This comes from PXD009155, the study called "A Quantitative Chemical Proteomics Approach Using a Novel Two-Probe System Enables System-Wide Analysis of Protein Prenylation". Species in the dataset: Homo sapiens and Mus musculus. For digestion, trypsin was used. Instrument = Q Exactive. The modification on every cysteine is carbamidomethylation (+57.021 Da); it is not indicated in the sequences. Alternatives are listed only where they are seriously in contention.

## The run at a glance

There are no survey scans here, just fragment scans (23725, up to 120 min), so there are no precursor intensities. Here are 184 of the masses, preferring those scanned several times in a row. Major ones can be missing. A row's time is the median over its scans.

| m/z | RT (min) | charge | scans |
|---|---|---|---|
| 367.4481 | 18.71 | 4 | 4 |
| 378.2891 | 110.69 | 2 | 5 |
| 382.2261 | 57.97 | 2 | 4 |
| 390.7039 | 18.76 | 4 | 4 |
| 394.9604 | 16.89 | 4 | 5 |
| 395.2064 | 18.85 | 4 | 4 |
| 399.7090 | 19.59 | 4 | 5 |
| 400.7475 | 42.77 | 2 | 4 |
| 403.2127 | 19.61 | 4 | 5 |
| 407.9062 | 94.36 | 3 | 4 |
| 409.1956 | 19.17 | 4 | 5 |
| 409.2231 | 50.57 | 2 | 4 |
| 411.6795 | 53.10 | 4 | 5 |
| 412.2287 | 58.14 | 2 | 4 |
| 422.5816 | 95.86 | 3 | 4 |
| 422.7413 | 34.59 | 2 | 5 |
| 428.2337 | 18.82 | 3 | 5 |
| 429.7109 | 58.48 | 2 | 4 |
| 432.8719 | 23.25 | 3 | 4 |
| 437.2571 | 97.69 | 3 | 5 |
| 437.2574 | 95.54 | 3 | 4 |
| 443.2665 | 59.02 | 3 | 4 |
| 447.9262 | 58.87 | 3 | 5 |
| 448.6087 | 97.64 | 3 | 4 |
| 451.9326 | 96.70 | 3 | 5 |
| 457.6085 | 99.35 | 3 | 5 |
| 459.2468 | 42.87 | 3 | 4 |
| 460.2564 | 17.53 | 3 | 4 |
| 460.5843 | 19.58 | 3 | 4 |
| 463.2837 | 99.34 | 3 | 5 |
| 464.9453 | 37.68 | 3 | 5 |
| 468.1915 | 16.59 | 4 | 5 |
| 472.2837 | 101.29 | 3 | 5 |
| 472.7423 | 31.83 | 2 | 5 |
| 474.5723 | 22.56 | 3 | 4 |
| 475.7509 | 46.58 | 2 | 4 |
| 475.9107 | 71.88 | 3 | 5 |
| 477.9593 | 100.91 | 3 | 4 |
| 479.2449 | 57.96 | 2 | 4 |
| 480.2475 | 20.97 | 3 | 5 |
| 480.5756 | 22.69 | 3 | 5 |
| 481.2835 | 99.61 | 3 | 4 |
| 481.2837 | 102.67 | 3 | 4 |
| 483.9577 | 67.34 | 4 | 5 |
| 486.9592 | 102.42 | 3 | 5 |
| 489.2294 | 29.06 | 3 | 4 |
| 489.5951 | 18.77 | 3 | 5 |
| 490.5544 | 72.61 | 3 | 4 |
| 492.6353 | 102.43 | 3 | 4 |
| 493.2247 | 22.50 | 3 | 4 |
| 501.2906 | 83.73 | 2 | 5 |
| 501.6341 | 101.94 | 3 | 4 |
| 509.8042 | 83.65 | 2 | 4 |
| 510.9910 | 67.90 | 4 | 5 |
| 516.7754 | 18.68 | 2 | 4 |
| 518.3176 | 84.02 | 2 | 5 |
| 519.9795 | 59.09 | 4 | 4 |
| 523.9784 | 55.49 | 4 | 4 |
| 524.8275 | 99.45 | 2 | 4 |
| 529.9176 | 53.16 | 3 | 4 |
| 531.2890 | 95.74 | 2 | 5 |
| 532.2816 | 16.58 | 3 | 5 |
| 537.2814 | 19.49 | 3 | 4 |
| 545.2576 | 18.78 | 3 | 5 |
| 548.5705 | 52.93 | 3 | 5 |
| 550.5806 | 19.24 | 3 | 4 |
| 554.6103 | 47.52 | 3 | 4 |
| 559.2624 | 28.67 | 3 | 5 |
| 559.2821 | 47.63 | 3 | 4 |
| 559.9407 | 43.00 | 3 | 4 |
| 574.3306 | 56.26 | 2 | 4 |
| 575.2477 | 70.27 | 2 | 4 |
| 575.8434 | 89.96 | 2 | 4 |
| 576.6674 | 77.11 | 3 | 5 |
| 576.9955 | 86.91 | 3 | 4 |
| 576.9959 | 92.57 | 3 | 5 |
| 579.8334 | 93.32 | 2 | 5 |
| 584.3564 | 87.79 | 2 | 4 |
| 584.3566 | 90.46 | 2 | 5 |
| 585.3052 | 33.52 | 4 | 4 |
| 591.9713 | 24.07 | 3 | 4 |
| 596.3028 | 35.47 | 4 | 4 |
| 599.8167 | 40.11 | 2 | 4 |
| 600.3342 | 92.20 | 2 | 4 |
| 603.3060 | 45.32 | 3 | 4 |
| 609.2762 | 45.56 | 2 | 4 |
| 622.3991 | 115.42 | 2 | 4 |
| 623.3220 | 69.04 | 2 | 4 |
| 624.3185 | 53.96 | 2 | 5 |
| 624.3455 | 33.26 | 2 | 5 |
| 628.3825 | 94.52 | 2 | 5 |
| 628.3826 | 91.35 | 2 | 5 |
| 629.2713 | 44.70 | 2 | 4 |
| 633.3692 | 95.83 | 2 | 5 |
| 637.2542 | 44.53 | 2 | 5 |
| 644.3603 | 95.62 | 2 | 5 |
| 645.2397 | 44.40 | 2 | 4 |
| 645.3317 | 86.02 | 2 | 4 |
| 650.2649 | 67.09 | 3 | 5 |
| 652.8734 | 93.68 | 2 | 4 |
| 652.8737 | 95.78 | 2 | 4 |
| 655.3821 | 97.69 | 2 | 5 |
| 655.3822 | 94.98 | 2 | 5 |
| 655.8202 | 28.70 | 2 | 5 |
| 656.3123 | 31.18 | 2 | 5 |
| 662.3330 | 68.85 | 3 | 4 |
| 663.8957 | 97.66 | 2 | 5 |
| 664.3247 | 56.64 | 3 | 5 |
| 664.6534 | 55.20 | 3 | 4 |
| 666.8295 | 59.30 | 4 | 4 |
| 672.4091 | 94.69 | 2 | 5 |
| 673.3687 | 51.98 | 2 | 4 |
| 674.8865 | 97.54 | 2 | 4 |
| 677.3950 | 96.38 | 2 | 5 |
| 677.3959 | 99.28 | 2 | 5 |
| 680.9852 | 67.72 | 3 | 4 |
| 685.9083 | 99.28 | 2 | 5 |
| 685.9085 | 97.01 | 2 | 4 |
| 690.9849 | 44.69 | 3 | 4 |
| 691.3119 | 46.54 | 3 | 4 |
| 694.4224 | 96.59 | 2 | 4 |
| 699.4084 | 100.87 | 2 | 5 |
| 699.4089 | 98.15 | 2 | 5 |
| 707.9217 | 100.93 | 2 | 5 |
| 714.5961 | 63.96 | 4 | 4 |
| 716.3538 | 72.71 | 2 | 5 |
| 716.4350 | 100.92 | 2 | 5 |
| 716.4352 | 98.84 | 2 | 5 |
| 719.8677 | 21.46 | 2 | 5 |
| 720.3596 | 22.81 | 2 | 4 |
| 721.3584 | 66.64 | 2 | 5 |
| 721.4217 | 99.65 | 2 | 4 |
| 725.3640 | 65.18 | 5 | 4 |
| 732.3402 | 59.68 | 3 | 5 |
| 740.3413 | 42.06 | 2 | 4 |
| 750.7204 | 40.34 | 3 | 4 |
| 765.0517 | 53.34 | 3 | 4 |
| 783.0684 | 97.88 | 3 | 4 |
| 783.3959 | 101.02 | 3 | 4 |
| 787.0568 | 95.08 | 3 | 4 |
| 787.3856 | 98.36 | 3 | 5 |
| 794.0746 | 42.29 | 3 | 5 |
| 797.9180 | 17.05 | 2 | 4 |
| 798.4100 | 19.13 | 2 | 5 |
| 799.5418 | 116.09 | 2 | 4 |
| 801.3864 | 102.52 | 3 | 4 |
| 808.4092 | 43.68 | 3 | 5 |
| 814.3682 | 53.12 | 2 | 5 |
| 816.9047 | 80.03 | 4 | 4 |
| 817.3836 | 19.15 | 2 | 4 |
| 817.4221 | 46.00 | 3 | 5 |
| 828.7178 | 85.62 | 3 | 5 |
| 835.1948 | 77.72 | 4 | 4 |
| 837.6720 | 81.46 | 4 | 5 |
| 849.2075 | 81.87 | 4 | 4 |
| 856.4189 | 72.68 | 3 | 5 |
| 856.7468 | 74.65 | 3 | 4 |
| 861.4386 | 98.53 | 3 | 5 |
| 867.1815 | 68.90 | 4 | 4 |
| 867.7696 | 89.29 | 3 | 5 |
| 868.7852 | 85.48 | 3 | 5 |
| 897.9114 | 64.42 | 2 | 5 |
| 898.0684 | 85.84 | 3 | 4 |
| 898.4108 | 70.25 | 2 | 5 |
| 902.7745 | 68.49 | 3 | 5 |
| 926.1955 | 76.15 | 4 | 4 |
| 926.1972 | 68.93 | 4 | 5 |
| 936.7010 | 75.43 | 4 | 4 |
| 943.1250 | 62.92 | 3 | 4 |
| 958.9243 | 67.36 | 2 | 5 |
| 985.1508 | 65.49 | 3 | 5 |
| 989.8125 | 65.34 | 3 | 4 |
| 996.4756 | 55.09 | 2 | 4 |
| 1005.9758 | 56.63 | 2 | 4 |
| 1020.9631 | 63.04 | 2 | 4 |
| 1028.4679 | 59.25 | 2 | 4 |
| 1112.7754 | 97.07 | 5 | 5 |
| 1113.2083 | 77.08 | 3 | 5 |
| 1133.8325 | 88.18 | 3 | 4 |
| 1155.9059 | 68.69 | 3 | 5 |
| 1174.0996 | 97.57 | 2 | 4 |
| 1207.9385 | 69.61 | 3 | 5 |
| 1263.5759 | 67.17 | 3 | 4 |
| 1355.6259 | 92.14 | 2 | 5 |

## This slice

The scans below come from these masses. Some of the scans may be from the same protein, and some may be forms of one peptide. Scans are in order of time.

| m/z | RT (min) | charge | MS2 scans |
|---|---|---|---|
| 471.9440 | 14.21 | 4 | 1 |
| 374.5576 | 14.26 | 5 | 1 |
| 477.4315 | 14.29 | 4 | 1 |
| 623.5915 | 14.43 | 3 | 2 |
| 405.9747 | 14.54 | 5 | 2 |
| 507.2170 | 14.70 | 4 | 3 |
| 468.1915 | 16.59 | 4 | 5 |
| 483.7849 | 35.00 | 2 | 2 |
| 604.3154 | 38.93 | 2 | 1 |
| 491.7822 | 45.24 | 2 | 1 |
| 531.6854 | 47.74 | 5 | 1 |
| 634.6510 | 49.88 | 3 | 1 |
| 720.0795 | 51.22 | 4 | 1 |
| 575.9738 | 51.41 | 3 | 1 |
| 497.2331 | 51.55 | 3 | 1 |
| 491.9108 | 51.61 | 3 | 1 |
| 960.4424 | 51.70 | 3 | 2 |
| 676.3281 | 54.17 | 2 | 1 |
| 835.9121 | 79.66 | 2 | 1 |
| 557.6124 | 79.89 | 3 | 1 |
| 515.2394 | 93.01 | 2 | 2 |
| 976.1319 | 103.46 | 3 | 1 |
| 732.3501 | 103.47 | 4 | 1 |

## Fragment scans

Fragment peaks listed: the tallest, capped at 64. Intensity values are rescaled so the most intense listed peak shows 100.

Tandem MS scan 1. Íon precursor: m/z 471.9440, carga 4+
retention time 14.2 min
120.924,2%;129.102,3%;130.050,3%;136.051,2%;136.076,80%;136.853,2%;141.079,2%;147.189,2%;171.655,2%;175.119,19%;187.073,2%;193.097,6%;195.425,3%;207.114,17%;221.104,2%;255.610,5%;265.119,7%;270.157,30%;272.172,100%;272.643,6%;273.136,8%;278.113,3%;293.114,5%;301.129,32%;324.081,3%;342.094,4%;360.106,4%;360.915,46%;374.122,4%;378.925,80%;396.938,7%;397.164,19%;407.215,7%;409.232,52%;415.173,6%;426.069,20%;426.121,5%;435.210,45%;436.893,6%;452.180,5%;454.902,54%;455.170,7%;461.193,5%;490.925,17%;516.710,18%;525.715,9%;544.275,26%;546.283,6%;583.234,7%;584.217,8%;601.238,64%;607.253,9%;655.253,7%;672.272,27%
Peptide candidates: {"HYNGEAYEDDEH(ox)HPR": 0.60}
Annotation:
136.08 immonium Y
175.12 y1
187.07 internal GE
265.12 internal YE-CO
272.17 y2
273.14 a2
278.11 internal YN
293.11 internal YE
301.13 b2
342.09 internal EDD-H2O
360.11 internal EDD
397.16 b3-H2O
409.23 y3
415.17 b3
455.17 b4-NH3
461.19 y7^2
516.71 y8-H2O^2
525.72 y8^2
544.28 y4-H2O
583.23 y14^3
584.22 b5-NH3
601.24 b5
607.25 y9^2
655.25 b6-NH3
672.27 b6

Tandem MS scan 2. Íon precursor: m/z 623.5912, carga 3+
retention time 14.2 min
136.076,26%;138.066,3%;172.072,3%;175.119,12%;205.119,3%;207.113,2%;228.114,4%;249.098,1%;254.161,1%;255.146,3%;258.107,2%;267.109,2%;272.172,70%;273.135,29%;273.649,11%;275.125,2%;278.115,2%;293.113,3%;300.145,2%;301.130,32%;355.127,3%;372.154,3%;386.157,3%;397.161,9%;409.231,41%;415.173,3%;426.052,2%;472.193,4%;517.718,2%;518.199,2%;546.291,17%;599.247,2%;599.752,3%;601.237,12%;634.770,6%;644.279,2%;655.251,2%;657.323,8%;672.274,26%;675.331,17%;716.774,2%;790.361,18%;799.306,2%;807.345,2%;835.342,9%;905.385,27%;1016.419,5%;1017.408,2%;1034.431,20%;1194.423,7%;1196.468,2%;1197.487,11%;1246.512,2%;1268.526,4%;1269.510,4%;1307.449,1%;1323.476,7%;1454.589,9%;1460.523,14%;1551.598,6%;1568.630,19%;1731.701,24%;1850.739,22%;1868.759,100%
Peptide candidates: {"HYNGEAYEDDEHHPR": 0.99}
Annotation:
136.08 immonium Y
172.07 internal NG
175.12 y1
205.12 y3^2
249.10 internal EH-H2O
254.16 y2-H2O
255.15 y2-NH3
258.11 internal GEA
267.11 internal EH
272.17 y2
273.14 a2
273.65 y4^2
275.13 internal HH
278.12 internal YN
293.11 internal YE
301.13 b2
372.15 internal NGEA
397.16 b3-H2O
409.23 y3
415.17 b3
472.19 b4
517.72 y8^2
546.29 y4
599.25 y9^2
601.24 b5
634.77 y10^2
644.28 a6
655.25 b6-NH3
657.32 y5-H2O
672.27 b6
675.33 y5
790.36 y6
799.31 b13^2
807.35 a7
835.34 b7
905.39 y7
1016.42 y8-H2O
1017.41 y8-NH3
1034.43 y8
1194.42 b10
1197.49 y9
1268.53 y10
1323.48 b11
1454.59 y12
1460.52 b12
1551.60 y13-NH3
1568.63 y13
1731.70 y14
1868.76 prec

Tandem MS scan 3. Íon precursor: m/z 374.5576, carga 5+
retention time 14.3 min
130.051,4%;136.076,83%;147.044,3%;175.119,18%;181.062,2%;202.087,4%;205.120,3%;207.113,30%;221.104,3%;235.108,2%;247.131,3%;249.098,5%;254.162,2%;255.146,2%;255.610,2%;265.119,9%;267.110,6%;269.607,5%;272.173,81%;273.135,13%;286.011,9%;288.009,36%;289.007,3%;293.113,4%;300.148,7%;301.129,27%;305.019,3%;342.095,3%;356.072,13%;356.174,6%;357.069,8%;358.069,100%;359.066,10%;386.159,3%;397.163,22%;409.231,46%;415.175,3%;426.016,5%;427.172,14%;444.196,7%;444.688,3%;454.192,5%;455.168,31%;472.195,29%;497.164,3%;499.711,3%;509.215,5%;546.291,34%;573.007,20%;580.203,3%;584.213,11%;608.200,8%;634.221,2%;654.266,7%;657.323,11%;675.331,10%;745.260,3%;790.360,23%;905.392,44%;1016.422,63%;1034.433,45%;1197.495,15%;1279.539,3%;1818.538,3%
Same neutral mass as scan 2, in a different charge state and at about the same time. The peaks in common include scan 2's y3, y3^2, y4, y5, y6, y7, y8 and y9.
Peptide candidates: {"HYNGEAYEDDEHHPR": 0.99}
Annotation:
136.08 immonium Y
175.12 y1
205.12 y3^2
207.11 internal AY-CO
235.11 internal AY
249.10 internal EH-H2O
254.16 y2-H2O
255.15 y2-NH3
265.12 internal YE-CO
267.11 internal EH
272.17 y2
273.14 a2
293.11 internal YE
301.13 b2
397.16 b3-H2O
409.23 y3
415.18 b3
444.20 y7-H2O^2
444.69 y7-NH3^2
455.17 b4-NH3
472.20 b4
497.16 internal DDEH
546.29 y4
584.21 b5-NH3
654.27 b6-H2O
657.32 y5-H2O
675.33 y5
790.36 y6
905.39 y7
1016.42 y8-H2O
1034.43 y8
1197.50 y9

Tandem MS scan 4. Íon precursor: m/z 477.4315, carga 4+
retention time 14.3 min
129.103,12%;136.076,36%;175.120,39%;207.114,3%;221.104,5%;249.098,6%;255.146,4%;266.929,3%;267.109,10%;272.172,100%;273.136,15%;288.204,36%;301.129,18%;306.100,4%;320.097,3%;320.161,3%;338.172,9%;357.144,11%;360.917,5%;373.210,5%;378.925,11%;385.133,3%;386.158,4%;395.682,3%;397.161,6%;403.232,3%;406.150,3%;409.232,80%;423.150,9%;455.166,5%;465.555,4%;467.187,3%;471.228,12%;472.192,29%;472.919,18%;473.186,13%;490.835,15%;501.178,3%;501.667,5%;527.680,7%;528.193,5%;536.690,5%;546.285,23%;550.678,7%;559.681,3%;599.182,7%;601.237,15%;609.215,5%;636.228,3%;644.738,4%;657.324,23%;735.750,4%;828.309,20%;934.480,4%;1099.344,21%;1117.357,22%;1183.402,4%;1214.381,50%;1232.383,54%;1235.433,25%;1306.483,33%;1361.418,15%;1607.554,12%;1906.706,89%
Compared with scan 2, the neutral mass is about 37.95 Da heavier. The peaks in common include scan 2's b2, b4, b5, y1, y2, y3 and y4. Shifted by that mass, divided by the ion's charge: scan 2's b10 to 1232.38, b11 to 1361.42, y8^2 to 536.69, y9 to 1235.43, y10 to 1306.48.
Peptide candidates: {"HYNGEAYEDDEHHPR plus a calcium ion in place of two protons (+37.947 Da), site not determined": 0.90}
Annotation:
136.08 immonium Y
175.12 y1
249.10 internal EH-H2O
255.15 y2-NH3
267.11 internal EH
272.17 y2
273.14 a2
301.13 b2
338.17 y5^2
395.68 y6^2
397.16 b3-H2O
409.23 y3
455.17 b4-NH3
472.19 b4
501.67 b8^2
527.68 y8-H2O^2
536.69 y8^2
546.29 y4
550.68 b9-NH3^2
601.24 b5
609.22 y9-H2O^2
644.74 y10-H2O^2
657.32 y5-H2O
1099.34 b9-H2O
1117.36 b9
1214.38 b10-H2O
1232.38 b10
1235.43 y9
1306.48 y10
1361.42 b11
1906.71 prec

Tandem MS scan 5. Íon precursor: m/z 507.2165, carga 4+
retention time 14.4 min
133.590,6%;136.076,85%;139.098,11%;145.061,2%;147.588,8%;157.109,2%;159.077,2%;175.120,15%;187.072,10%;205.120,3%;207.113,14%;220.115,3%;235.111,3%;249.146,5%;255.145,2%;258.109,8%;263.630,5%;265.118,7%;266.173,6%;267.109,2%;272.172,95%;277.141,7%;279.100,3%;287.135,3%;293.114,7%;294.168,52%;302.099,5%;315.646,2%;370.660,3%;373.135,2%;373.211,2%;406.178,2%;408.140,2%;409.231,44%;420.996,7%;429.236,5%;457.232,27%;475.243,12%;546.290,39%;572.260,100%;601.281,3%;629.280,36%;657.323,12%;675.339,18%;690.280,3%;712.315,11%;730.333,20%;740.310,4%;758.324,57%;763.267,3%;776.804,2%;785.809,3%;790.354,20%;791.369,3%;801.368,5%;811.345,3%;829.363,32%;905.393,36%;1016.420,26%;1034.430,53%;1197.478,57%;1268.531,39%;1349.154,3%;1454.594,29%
Against scan 2, this peptide measures about 157.09 Da heavier. Recurring here: that scan's y3^2, y4, y5, y6, y7, y8, y10 and y12. Shifted by that mass: scan 2's b3 to 572.26 (b4 here), b4 to 629.28 (b5 here), b5 to 758.32 (b6 here), b6 to 829.36 (b7 here).
Peptide candidates: {"RHYN(deam)GEAYEDDEHHPR": 0.99}
Annotation:
136.08 immonium Y
147.59 b2^2
157.11 y1-H2O
159.08 internal GE-CO
175.12 y1
187.07 internal GE
205.12 y3^2
220.12 b3-H2O^2
255.15 y2-NH3
258.11 internal GEA
265.12 internal YE-CO
266.17 a2
267.11 internal EH
272.17 y2
277.14 b2-NH3
279.10 internal YN(deam)
293.11 internal YE
294.17 b2
302.10 internal N(deam)GE
370.66 b6-H2O^2
373.14 internal N(deam)GEA
406.18 b7-H2O^2
408.14 internal YED
409.23 y3
429.24 a3
457.23 b3
546.29 y4
572.26 b4
629.28 b5
657.32 y5-H2O
675.34 y5
690.28 y11-H2O^2
730.33 a6
740.31 b6-H2O
758.32 b6
776.80 y13-NH3^2
790.35 y6
801.37 a7
811.35 b7-H2O
829.36 b7
905.39 y7
1016.42 y8-H2O
1034.43 y8
1268.53 y10
1454.59 y12

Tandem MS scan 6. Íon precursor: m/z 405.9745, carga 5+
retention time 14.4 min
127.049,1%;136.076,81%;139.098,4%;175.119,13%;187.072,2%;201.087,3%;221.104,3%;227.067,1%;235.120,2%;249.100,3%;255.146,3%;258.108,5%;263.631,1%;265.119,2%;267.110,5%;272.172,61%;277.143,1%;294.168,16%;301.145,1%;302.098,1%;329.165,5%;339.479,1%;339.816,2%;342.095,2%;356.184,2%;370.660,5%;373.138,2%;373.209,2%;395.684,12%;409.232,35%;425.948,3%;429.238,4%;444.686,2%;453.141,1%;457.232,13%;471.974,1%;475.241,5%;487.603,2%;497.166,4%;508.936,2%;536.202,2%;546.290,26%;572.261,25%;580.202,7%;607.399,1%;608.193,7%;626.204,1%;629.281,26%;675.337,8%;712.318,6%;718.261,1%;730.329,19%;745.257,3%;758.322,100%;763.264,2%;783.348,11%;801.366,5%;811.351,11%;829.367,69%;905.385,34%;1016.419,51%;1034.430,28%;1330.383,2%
The same neutral mass as scan 5, in a different charge state and at about the same time. Shared peaks include scan 5's b7, y1, y2, y3, y4, y5, y7 and y8.
Peptide candidates: {"RHYN(deam)GEAYEDDEHHPR": 0.99}
Annotation:
136.08 immonium Y
175.12 y1
187.07 internal GE
201.09 internal EA
235.12 internal HP
249.10 internal EH-H2O
255.15 y2-NH3
258.11 internal GEA
267.11 internal EH
272.17 y2
277.14 b2-NH3
294.17 b2
302.10 internal N(deam)GE
329.17 y5-H2O^2
370.66 b6-H2O^2
373.14 internal N(deam)GEA
395.68 y6^2
409.23 y3
429.24 a3
444.69 y7-NH3^2
457.23 b3
497.17 internal DDEH
546.29 y4
572.26 b4
629.28 b5
675.34 y5
730.33 a6
758.32 b6
801.37 a7
811.35 b7-H2O
829.37 b7
905.39 y7
1016.42 y8-H2O
1034.43 y8

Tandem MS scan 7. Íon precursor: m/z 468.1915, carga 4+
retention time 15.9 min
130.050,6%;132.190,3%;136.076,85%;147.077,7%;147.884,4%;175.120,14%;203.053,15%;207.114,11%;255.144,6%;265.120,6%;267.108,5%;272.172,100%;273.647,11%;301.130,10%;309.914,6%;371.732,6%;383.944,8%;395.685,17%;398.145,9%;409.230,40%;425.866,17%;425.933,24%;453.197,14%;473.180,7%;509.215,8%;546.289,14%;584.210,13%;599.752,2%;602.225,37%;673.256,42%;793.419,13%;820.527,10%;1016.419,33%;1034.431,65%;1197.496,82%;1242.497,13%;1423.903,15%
Against scan 2, the neutral mass is about 0.99 Da heavier. Recurring here: scan 2's b2, y1, y2, y3, y4, y4^2, y8 and y9. Shifted by that mass: scan 2's b4 to 473.18, b5 to 602.23, b6 to 673.26.
Peptide candidates: {"HYN(deam)GEAYEDDEHHPR": 0.98}
Annotation:
136.08 immonium Y
175.12 y1
255.14 y2-NH3
267.11 internal EH
272.17 y2
273.65 y4^2
301.13 b2
395.69 y6^2
398.15 b3-H2O
409.23 y3
453.20 y7^2
473.18 b4
546.29 y4
584.21 b5-H2O
602.23 b5
673.26 b6
1016.42 y8-H2O
1034.43 y8
1197.50 y9

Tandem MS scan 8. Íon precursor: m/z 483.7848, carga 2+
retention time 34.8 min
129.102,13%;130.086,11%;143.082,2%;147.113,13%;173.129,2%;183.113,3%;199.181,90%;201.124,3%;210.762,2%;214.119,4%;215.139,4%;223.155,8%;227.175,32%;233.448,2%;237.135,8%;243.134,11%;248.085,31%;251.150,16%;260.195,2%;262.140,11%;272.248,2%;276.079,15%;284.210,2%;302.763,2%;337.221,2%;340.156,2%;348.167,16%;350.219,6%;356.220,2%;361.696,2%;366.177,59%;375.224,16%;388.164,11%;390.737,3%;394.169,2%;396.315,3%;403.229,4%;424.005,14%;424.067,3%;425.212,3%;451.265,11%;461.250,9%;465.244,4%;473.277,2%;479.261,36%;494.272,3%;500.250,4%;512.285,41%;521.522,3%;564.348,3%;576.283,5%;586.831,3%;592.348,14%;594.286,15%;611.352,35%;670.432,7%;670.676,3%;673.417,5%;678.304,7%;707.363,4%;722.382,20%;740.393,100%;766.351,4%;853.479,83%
Peptide candidates: {"ILEVHIDK": 0.99}
Annotation:
129.10 y1-H2O
130.09 y1-NH3
147.11 y1
199.18 a2
215.14 internal LE-CO
223.16 internal HI-CO
227.18 b2
237.14 internal VH
243.13 internal LE
251.15 internal HI
262.14 y2
348.17 internal EVH-H2O
350.22 internal VHI
356.22 b3
361.70 y6-H2O^2
366.18 internal EVH
375.22 y3
465.24 internal VHID
479.26 internal LEVH
494.27 y4-H2O
512.29 y4
564.35 a5
592.35 b5
611.35 y5
722.38 y6-H2O
740.39 y6
853.48 y7

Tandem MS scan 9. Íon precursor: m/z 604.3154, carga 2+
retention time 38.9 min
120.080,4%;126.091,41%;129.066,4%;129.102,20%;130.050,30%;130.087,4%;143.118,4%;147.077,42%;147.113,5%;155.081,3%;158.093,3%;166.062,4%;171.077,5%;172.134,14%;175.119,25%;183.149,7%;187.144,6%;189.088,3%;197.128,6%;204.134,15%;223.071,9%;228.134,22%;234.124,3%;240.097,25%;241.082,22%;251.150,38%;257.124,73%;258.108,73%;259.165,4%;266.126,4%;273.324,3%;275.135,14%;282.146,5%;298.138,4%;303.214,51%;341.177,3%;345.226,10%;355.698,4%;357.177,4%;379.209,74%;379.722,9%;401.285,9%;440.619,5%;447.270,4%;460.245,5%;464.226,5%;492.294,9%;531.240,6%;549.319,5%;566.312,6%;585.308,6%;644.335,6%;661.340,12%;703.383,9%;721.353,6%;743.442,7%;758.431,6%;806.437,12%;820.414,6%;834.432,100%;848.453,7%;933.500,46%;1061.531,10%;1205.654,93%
Peptide candidates: {"IHQIGPGMVQQ": 0.99}
Annotation:
129.07 y1-H2O
130.05 y1-NH3
147.08 y1
155.08 internal GP
228.13 internal VQ
251.15 b2
257.12 y2-H2O
258.11 y2-NH3
266.13 internal HQ
275.14 y2
357.18 y3-NH3
379.21 b3
492.29 b4
549.32 b5
703.38 b7
806.44 a8
834.43 b8
933.50 b9

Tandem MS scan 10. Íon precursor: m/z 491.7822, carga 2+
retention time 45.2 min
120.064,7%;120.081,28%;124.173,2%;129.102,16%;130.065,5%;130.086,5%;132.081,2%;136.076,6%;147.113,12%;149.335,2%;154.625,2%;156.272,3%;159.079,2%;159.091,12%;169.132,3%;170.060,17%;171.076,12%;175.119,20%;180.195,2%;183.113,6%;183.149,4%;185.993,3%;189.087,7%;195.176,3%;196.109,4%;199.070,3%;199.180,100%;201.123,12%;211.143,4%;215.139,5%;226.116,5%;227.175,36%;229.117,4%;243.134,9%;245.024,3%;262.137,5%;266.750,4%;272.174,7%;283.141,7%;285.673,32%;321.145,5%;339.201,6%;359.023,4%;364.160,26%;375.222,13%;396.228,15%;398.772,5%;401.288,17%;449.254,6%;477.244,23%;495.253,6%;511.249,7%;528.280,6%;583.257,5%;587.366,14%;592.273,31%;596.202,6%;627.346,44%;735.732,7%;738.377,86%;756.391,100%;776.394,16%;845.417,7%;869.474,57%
Compared with scan 8, this peptide measures about 15.99 Da heavier. The peaks in common include that scan's b2, y1, y2 and y3. Shifted by that mass: that scan's y4 to 528.28, y5 to 627.35, y6 to 756.39, y7 to 869.47.
Peptide candidates: {"ILEVH(ox)IDK": 0.90}
Annotation:
129.10 y1-H2O
130.09 y1-NH3
147.11 y1
199.18 a2
201.12 internal EV-CO
215.14 internal LE-CO
227.18 b2
229.12 internal EV
243.13 internal LE
262.14 y2
375.22 y3
495.25 internal LEVH(ox)
511.25 y4-NH3
528.28 y4
627.35 y5
738.38 y6-H2O
756.39 y6
869.47 y7

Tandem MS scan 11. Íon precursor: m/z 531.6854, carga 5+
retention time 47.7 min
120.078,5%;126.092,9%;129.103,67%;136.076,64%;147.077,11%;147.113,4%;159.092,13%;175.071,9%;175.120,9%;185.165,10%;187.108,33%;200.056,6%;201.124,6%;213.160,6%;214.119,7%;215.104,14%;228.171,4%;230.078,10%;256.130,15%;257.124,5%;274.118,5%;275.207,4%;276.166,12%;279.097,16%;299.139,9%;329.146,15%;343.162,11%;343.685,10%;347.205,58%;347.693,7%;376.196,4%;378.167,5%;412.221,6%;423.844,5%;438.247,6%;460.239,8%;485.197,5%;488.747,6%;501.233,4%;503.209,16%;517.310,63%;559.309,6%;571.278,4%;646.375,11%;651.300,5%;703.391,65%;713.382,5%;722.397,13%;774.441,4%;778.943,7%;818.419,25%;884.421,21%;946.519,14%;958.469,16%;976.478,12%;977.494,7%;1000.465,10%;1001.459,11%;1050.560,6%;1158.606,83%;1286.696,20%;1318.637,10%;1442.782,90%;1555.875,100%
Peptide candidates: {"VKETTYYDVLGVKPN(deam)ATQEELKK": 0.98}
Annotation:
129.10 y1-H2O
136.08 immonium Y
147.11 y1
228.17 b2
275.21 y2
378.17 internal YDV
412.22 internal KPN(deam)A
438.25 y7^2
460.24 internal KETT
559.31 b5
646.38 y5
713.38 y13-NH3^2
774.44 y6
946.52 y8
1000.47 b8
1158.61 y10
1286.70 y11
1442.78 y13
1555.88 y14

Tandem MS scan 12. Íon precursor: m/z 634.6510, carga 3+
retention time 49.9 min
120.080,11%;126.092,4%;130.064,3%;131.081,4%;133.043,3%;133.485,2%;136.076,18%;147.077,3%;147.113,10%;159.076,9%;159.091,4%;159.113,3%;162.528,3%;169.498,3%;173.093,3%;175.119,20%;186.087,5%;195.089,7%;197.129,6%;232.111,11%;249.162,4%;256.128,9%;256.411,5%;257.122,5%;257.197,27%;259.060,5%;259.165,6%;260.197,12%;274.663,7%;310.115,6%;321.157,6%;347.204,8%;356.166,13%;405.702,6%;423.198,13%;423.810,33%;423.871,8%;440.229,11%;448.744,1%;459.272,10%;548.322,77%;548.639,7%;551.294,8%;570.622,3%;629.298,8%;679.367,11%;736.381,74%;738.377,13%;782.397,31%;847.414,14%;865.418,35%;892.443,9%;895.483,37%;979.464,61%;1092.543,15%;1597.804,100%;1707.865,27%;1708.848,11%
Peptide candidates: {"HGDIKCVLNEGMPIYR": 0.99}
Annotation:
133.04 immonium C(cam)
136.08 immonium Y
175.12 y1
195.09 b2
274.66 y4^2
310.12 b3
321.16 y2-NH3
356.17 b6^2
405.70 b7^2
423.20 b4
548.32 y4
551.29 b5
679.37 y5
736.38 y6
847.41 y7-H2O
865.42 y7
979.46 y8
1092.54 y9
1707.87 y14

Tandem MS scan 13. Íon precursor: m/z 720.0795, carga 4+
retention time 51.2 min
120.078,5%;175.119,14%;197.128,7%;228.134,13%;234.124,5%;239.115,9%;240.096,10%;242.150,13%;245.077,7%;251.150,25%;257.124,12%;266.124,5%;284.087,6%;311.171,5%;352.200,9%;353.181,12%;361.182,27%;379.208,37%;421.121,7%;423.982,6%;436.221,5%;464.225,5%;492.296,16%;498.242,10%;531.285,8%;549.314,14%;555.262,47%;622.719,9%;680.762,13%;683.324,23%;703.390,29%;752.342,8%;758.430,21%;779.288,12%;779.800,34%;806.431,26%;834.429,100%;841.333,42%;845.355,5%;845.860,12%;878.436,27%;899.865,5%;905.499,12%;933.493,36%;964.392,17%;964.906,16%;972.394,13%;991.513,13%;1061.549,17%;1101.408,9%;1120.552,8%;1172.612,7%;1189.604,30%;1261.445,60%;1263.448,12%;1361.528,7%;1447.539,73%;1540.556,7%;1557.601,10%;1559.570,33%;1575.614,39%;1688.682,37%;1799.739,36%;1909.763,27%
Against scan 9, this peptide measures about 1669.67 Da heavier. Shared peaks include scan 9's b2, b3, b4, b5, b7, b8 and b9.
Peptide candidates: {"IHQIGPGMVQQIQSVCM(ox)E(-h2o)CQGHGER": 0.85}
Annotation:
175.12 y1
228.13 internal VQ
242.15 internal QI
251.15 b2
257.12 internal QQ
266.12 internal HQ
352.20 b7^2
361.18 y3
379.21 b3
492.30 b4
498.24 y4
531.29 b10^2
549.31 b5
555.26 y5
622.72 y10-NH3^2
680.76 y11^2
683.32 y6
703.39 b7
779.29 y13-H2O^2
779.80 y13-NH3^2
806.43 a8
834.43 b8
899.87 y15-H2O^2
905.50 a9
933.49 b9
964.39 y16-NH3^2
1061.55 b10
1101.41 y9
1189.60 b11
1261.45 y10
1447.54 y12
1557.60 y13-H2O
1575.61 y13
1688.68 y14
1799.74 y15-NH3

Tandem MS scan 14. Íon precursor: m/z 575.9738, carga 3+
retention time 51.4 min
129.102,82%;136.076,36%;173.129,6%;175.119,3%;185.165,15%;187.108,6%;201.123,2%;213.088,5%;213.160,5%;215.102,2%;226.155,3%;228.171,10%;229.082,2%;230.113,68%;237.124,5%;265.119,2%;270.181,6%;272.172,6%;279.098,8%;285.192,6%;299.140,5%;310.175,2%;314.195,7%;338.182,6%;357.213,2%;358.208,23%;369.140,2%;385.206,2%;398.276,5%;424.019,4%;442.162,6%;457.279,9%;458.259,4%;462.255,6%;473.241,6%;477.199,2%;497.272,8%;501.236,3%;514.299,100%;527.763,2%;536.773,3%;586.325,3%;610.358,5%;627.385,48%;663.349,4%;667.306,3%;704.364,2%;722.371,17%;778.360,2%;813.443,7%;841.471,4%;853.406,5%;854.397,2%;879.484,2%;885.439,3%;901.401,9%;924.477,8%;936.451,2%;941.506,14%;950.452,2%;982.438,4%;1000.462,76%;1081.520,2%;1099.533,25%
Compared with scan 11, this peptide measures about 928.49 Da lighter. Recurring here: that scan's b2 and b8. Moved by the same mass: scan 11's y10 to 230.11 (y2 here), y11 to 358.21 (y3 here), y13 to 514.30 (y5 here), y14 to 627.39 (y6 here).
Peptide candidates: {"VKETTYYDVLGVKPN": 0.98}
Annotation:
136.08 immonium Y
185.17 internal VL-CO
187.11 internal DV-CO
213.09 y2-NH3
213.16 internal VL
215.10 internal DV
226.16 internal KP
228.17 b2
230.11 y2
237.12 internal TY-CO
265.12 internal TY
270.18 internal VLG
279.10 internal YD
285.19 internal GVK
314.20 y6^2
357.21 b3
358.21 y3
385.21 internal DVLG
398.28 internal LGVK
442.16 internal YYD
457.28 y4
458.26 b4
497.27 y5-NH3
514.30 y5
610.36 y6-NH3
627.39 y6
704.36 b6-H2O
722.37 b6
841.47 y8
885.44 b7
1000.46 b8
1081.52 b9-H2O
1099.53 b9

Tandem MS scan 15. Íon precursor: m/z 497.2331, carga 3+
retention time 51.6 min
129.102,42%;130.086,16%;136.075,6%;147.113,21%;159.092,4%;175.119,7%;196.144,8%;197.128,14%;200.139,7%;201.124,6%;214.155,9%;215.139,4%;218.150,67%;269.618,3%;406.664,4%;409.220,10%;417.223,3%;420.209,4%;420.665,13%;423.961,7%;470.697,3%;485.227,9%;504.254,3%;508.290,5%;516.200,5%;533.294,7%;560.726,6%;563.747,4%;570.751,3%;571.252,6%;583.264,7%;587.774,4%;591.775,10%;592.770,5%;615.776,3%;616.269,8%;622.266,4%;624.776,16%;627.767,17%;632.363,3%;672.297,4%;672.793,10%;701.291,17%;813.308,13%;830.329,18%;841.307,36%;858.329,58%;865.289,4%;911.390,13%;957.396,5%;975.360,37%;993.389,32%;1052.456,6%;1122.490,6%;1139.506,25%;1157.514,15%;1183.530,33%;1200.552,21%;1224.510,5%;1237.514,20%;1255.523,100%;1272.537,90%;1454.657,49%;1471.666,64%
Peptide candidates: {"QISQAYEVLSDAK with a calcium ion in place of two protons (+37.947 Da); the site is not settled": 0.90}
Annotation:
129.10 y1-H2O
130.09 y1-NH3
136.08 immonium Y
147.11 y1
200.14 y2-H2O
201.12 y2-NH3
214.16 a2
218.15 y2
420.21 y4
533.29 y5
615.78 y11-H2O^2
624.78 y11^2
632.36 y6
841.31 b7-NH3
858.33 b7
957.40 b8
1139.51 b10-H2O
1157.51 b10
1255.52 b11-NH3
1272.54 b11

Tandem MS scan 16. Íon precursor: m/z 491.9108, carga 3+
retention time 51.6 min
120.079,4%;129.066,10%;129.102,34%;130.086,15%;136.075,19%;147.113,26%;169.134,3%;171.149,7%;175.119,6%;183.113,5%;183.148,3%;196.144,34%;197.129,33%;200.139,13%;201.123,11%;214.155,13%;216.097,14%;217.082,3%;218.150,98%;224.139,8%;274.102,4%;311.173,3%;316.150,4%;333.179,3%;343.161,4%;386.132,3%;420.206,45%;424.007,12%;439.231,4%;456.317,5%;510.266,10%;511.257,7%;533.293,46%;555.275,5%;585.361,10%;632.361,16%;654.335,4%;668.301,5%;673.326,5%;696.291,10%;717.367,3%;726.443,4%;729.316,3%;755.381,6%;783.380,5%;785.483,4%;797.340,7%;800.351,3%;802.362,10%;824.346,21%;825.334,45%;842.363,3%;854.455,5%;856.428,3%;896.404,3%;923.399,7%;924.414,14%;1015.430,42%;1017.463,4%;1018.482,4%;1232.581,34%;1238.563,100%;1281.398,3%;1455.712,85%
Against scan 15, this peptide measures about 15.97 Da lighter. Shared peaks include scan 15's y1, y2, y4, y5 and y6. Shifted by that mass: that scan's b7 to 842.36.
Peptide candidates: {"QISQAYEVLSDAK + a sodium ion in place of a proton (+21.982 Da) (site open)": 0.90}
Annotation:
129.10 y1-H2O
130.09 y1-NH3
136.08 immonium Y
147.11 y1
200.14 y2-H2O
201.12 y2-NH3
214.16 a2
216.10 internal SQ
218.15 y2
224.14 b2-H2O
274.10 internal SDA
311.17 b3-H2O
316.15 y3-NH3
333.18 y3
386.13 internal AYE(na)
420.21 y4
439.23 b4-H2O
510.27 b5-H2O
511.26 b5-NH3
533.29 y5
632.36 y6
673.33 y12^2
783.38 y7
824.35 b7-H2O
825.33 b7-NH3
842.36 b7
924.41 b8-NH3
1232.58 y11
1238.56 b11-H2O

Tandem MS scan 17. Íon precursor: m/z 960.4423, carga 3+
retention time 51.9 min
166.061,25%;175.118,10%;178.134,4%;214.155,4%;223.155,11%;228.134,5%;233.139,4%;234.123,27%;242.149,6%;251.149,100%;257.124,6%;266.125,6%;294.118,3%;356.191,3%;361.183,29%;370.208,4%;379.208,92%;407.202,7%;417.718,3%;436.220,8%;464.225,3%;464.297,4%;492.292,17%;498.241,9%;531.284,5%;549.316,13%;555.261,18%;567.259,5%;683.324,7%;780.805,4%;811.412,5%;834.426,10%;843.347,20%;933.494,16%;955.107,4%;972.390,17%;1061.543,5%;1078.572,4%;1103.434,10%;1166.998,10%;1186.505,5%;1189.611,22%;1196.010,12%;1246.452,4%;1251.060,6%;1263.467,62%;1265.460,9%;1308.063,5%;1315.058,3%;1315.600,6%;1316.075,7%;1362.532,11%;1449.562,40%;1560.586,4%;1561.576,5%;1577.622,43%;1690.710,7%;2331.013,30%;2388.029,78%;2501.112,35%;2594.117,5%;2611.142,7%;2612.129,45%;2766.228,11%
Relative to scan 9, the neutral mass is about 1671.69 Da heavier. The peaks in common include that scan's b2, b3, b4, b5, b8 and b9.
Peptide candidates: {"IHQIGPGMVQQIQSVCMECQGHGER": 0.99}
Annotation:
175.12 y1
214.16 internal QI-CO
223.16 a2
228.13 internal VQ
233.14 b2-H2O
242.15 internal QI
251.15 b2
257.12 internal QQ
266.13 internal HQ
356.19 internal VQQ
361.18 y3
370.21 internal QQI
379.21 b3
417.72 b8^2
464.30 a4
492.29 b4
498.24 y4
531.28 b10^2
549.32 b5
555.26 y5
683.32 y6
780.81 y13-NH3^2
834.43 b8
843.35 y7
933.49 b9
972.39 y8
1103.43 y9
1189.61 b11
1251.06 y22^2
1263.47 y10
1362.53 y11
1449.56 y12
1560.59 y13-NH3
1561.58 y13-NH3 13C
1577.62 y13
1690.71 y14
2331.01 y20
2388.03 y21
2501.11 y22
2611.14 y23-H2O
2612.13 y23-NH3
2766.23 y24

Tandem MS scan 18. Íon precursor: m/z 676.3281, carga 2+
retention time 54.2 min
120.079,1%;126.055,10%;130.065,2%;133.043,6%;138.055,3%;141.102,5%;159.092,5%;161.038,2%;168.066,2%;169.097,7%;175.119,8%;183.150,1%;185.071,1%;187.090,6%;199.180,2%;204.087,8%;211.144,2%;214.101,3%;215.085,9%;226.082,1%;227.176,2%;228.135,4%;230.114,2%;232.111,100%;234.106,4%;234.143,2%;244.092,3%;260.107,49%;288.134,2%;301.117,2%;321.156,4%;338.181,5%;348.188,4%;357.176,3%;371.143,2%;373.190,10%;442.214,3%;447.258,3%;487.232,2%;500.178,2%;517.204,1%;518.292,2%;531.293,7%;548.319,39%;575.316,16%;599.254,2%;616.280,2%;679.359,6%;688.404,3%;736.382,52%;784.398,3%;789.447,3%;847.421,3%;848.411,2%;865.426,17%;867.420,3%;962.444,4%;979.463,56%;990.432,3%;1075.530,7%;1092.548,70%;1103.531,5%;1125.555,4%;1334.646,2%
Compared with scan 12, this peptide measures about 550.29 Da lighter. Shared peaks include that scan's y1, y4, y5, y6, y7, y8 and y9.
Peptide candidates: {"CVLNEGMPIYR": 0.99}
Annotation:
133.04 a1
175.12 y1
183.15 internal PI-CO
211.14 internal PI
226.08 internal NE-H2O
228.14 internal LN
232.11 a2
244.09 internal NE
260.11 b2
301.12 internal NEG
321.16 y2-NH3
338.18 y2
357.18 internal LNE
373.19 b3
487.23 b4
531.29 y4-NH3
548.32 y4
599.25 b5-NH3
616.28 b5
679.36 y5
736.38 y6
847.42 y7-H2O
865.43 y7
962.44 y8-NH3
979.46 y8
1075.53 y9-NH3
1092.55 y9

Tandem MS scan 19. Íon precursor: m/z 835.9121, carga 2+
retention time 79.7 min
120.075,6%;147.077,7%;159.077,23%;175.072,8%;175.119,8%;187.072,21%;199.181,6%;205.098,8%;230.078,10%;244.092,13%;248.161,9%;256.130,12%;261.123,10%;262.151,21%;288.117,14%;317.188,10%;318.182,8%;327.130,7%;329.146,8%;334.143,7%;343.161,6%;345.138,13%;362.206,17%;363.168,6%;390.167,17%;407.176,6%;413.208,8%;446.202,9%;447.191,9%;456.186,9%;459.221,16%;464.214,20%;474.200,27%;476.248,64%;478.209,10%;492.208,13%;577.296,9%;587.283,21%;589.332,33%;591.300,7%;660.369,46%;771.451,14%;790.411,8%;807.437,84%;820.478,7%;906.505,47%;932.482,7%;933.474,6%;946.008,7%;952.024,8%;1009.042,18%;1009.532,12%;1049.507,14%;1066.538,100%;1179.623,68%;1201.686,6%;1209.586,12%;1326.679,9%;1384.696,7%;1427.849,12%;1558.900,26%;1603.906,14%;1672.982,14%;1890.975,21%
Peptide candidates: {"TGEGFLCVFAINNTK": 0.99}
Annotation:
159.08 b2
187.07 internal GE
205.10 internal GF
244.09 internal GEG
248.16 y2
288.12 b3
318.18 internal GFL
327.13 b4-H2O
334.14 internal EGF
345.14 b4
362.21 y3
407.18 internal CVF
459.22 y4-NH3
464.21 a5
474.20 b5-H2O
476.25 y4
478.21 internal GFLC
492.21 b5
587.28 b6-H2O
589.33 y5
660.37 y6
790.41 y7-NH3
807.44 y7
906.51 y8
1049.51 y9-NH3
1066.54 y9
1179.62 y10
1326.68 y11

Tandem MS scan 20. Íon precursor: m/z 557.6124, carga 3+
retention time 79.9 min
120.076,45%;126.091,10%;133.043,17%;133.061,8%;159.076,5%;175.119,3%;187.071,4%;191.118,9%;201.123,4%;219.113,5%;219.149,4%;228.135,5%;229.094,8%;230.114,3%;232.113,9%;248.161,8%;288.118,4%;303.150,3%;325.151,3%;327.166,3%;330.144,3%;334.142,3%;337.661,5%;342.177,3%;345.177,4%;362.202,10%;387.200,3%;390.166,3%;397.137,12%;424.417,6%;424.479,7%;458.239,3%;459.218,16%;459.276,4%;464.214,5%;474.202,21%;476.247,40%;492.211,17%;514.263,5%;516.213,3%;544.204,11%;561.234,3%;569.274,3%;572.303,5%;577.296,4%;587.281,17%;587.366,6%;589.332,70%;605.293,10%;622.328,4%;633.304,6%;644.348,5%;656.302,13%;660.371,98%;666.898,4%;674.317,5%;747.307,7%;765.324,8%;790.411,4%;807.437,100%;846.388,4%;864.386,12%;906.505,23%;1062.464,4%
Same neutral mass as scan 19, in a different charge state and at about the same time. The peaks in common include that scan's b5, y2, y3, y4, y5, y6, y7 and y8.
Peptide candidates: {"TGEGFLCVFAINNTK": 0.99}
Annotation:
133.04 immonium C(cam)
159.08 b2
187.07 internal GE
191.12 internal FA-CO
219.11 internal FA
228.14 internal IN
229.09 internal NN
230.11 y4-NH3^2
248.16 y2
288.12 b3
330.14 internal NNT
334.14 internal EGF
342.18 internal INN
345.18 y3-NH3
362.20 y3
458.24 y4-H2O
459.22 y4-NH3
464.21 a5
474.20 b5-H2O
476.25 y4
492.21 b5
572.30 y5-NH3
577.30 a6
587.28 b6-H2O
589.33 y5
605.29 b6
660.37 y6
747.31 b7-H2O
765.32 b7
790.41 y7-NH3
807.44 y7
846.39 b8-H2O
864.39 b8
906.51 y8

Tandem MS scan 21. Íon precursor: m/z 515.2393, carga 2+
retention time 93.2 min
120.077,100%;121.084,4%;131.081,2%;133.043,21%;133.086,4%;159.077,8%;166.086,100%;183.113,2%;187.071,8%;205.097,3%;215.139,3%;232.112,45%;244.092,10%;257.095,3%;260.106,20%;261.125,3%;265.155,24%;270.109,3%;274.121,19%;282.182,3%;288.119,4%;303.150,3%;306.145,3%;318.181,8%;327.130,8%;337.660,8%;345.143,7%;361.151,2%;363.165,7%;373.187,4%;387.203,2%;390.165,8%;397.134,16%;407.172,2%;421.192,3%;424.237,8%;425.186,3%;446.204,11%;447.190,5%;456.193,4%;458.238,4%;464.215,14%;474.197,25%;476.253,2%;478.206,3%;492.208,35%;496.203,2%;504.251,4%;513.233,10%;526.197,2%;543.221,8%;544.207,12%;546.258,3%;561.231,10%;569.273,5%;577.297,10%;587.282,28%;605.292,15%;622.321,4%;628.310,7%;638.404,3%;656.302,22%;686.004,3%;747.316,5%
Against scan 19, the neutral mass is about 641.35 Da lighter. Shared peaks include that scan's b2, b3, b4 and b5. Shifted by that mass: that scan's y7 to 166.09 (y1 here), y8 to 265.16 (y2 here), y9 to 425.19 (y3 here).
Peptide candidates: {"TGEGFLCVF": 0.99}
Annotation:
131.08 a2
133.04 immonium C(cam)
159.08 b2
166.09 y1
244.09 internal GEG
265.16 y2
270.11 b3-H2O
288.12 b3
318.18 internal GFL
327.13 b4-H2O
345.14 b4
373.19 internal LCV
407.17 y3-H2O
421.19 internal FLC
425.19 y3
464.22 a5
474.20 b5-H2O
492.21 b5
577.30 a6
587.28 b6-H2O
605.29 b6
747.32 b7-H2O

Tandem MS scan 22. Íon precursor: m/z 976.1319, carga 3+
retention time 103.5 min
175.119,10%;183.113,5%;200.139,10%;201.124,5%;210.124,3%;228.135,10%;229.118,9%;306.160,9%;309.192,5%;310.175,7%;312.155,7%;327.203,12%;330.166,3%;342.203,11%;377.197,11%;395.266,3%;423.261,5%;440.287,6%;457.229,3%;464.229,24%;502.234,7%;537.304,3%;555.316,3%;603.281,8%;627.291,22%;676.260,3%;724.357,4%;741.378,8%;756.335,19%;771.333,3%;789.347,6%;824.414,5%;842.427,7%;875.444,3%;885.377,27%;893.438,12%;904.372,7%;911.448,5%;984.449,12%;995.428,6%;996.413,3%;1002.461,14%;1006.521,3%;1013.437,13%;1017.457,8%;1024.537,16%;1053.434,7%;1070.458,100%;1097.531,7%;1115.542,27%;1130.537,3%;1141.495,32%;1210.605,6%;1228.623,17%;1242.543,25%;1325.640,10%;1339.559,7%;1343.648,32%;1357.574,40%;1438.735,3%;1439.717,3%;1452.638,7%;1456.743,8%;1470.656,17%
Peptide candidates: {"QVVIDGETCLLDILDTAGQEEYSAMR": 0.99}
Annotation:
175.12 y1
200.14 a2
201.12 internal ID-CO
210.12 b2-H2O
228.14 b2
229.12 internal ID
306.16 y2
309.19 b3-H2O
310.18 b3-NH3
312.16 internal LDT-H2O
327.20 b3
330.17 internal LDT
342.20 internal LLD
377.20 y3
423.26 b4-NH3
440.29 b4
457.23 internal DILD
464.23 y4
502.23 internal CLLD
537.30 b5-H2O
555.32 b5
627.29 y5
724.36 b7-NH3
741.38 b7
756.34 y6
824.41 b8-H2O
842.43 b8
885.38 y7
984.45 b9-H2O
995.43 y8-H2O
996.41 y8-NH3
1002.46 b9
1013.44 y8
1053.43 y9-NH3
1070.46 y9
1097.53 b10-H2O
1115.54 b10
1141.50 y10
1210.61 b11-H2O
1228.62 b11
1242.54 y11
1325.64 b12-H2O
1339.56 y12-H2O
1343.65 b12
1357.57 y12
1438.74 b13-H2O
1439.72 b13-NH3
1452.64 y13-H2O
1456.74 b13
1470.66 y13

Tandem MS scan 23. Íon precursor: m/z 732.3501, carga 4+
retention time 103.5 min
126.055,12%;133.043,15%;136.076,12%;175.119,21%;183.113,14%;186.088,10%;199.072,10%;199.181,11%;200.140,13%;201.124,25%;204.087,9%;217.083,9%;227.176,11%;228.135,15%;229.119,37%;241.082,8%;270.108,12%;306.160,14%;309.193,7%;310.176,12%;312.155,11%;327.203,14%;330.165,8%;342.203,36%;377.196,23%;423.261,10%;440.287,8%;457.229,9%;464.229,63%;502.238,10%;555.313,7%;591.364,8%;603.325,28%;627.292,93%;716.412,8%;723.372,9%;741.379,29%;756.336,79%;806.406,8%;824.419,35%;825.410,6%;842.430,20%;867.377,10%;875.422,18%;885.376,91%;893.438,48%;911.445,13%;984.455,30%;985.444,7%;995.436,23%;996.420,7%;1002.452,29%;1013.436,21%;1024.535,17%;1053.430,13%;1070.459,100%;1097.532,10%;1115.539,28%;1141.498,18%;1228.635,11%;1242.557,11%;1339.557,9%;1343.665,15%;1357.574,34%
The same neutral mass as scan 22, in a different charge state and at about the same time. Recurring here: scan 22's y5, y6, y7, y8, y9, y10, y11 and y12.
Peptide candidates: {"QVVIDGETCLLDILDTAGQEEYSAMR": 0.99}
Annotation:
133.04 immonium C(cam)
136.08 immonium Y
175.12 y1
186.09 internal GQ
199.07 internal DT-H2O
199.18 internal LL-CO
200.14 a2
201.12 internal ID-CO
217.08 internal DT
227.18 internal LL
228.14 b2
229.12 internal ID
306.16 y2
309.19 b3-H2O
310.18 b3-NH3
312.16 internal LDT-H2O
327.20 b3
330.17 internal LDT
342.20 internal LLD
377.20 y3
423.26 b4-NH3
440.29 b4
457.23 internal DILD
464.23 y4
555.31 b5
627.29 y5
723.37 b7-H2O
741.38 b7
756.34 y6
824.42 b8-H2O
825.41 b8-NH3
842.43 b8
867.38 y7-H2O
885.38 y7
984.46 b9-H2O
995.44 y8-H2O
996.42 y8-NH3
1002.45 b9
1013.44 y8
1053.43 y9-NH3
1070.46 y9
1097.53 b10-H2O
1115.54 b10
1141.50 y10
1228.64 b11
1242.56 y11
1339.56 y12-H2O
1343.67 b12
1357.57 y12

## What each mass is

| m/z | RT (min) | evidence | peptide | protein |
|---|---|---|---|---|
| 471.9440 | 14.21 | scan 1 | HYNGEAYEDDEH(ox)HPR (uncertain) | DNAJA1, if the peptide is right |
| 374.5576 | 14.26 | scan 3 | HYNGEAYEDDEHHPR | DNAJA1 |
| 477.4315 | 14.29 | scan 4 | HYNGEAYEDDEHHPR with a calcium ion in place of two protons (+37.947 Da); the site is not settled | DNAJA1 |
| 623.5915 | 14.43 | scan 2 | HYNGEAYEDDEHHPR | DNAJA1 |
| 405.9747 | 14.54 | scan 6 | RHYN(deam)GEAYEDDEHHPR | DNAJA1 |
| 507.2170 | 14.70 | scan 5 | RHYN(deam)GEAYEDDEHHPR | DNAJA1 |
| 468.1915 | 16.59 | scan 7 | HYN(deam)GEAYEDDEHHPR | DNAJA1 |
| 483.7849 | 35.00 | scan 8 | ILEVHIDK | DNAJA1 |
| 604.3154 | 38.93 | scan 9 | IHQIGPGMVQQ | DNAJA1 |
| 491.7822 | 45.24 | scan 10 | ILEVH(ox)IDK | DNAJA1 |
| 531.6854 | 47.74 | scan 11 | VKETTYYDVLGVKPN(deam)ATQEELKK | DNAJA1 |
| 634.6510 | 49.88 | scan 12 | HGDIKCVLNEGMPIYR | DNAJA1 |
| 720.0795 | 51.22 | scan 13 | IHQIGPGMVQQIQSVCM(ox)E(-h2o)CQGHGER | DNAJA1 |
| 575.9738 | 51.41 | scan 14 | VKETTYYDVLGVKPN | DNAJA1 |
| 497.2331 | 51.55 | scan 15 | QISQAYEVLSDAK + a calcium ion in place of two protons (+37.947 Da) (site open) | DNAJA1 |
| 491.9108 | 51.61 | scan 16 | QISQAYEVLSDAK with a sodium ion in place of a proton (+21.982 Da); the site is not settled | DNAJA1 |
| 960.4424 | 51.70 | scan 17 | IHQIGPGMVQQIQSVCMECQGHGER | DNAJA1 |
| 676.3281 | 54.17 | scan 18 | CVLNEGMPIYR | DNAJA1 |
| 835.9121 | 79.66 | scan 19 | TGEGFLCVFAINNTK | HRAS (or a close relative) |
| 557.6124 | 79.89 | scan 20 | TGEGFLCVFAINNTK | HRAS (or a close relative) |
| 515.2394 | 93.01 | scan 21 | TGEGFLCVF | HRAS (or a close relative) |
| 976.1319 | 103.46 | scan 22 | QVVIDGETCLLDILDTAGQEEYSAMR | HRAS (or a close relative) |
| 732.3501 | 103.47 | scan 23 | QVVIDGETCLLDILDTAGQEEYSAMR | HRAS (or a close relative) |

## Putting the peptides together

- Scans 2, 3, 4, 5, 6, 7, 8, 9, 10, 11, 12, 13, 14, 15, 16, 17 and 18: 10 peptides of DnaJ homolog subfamily A member 1 (DNAJA1, P31689). These scans cover residues 2-24, 47-59, 162-186, 207-214, 297-312 and 374-389 of its 397 residues. Scan 1 may belong here too.
- Scans 19, 20, 21, 22 and 23: 3 peptides of GTPase HRas (HRAS, P01112). These scans cover residues 43-68 and 74-88 of its 189 residues. Each could also come from a close relative.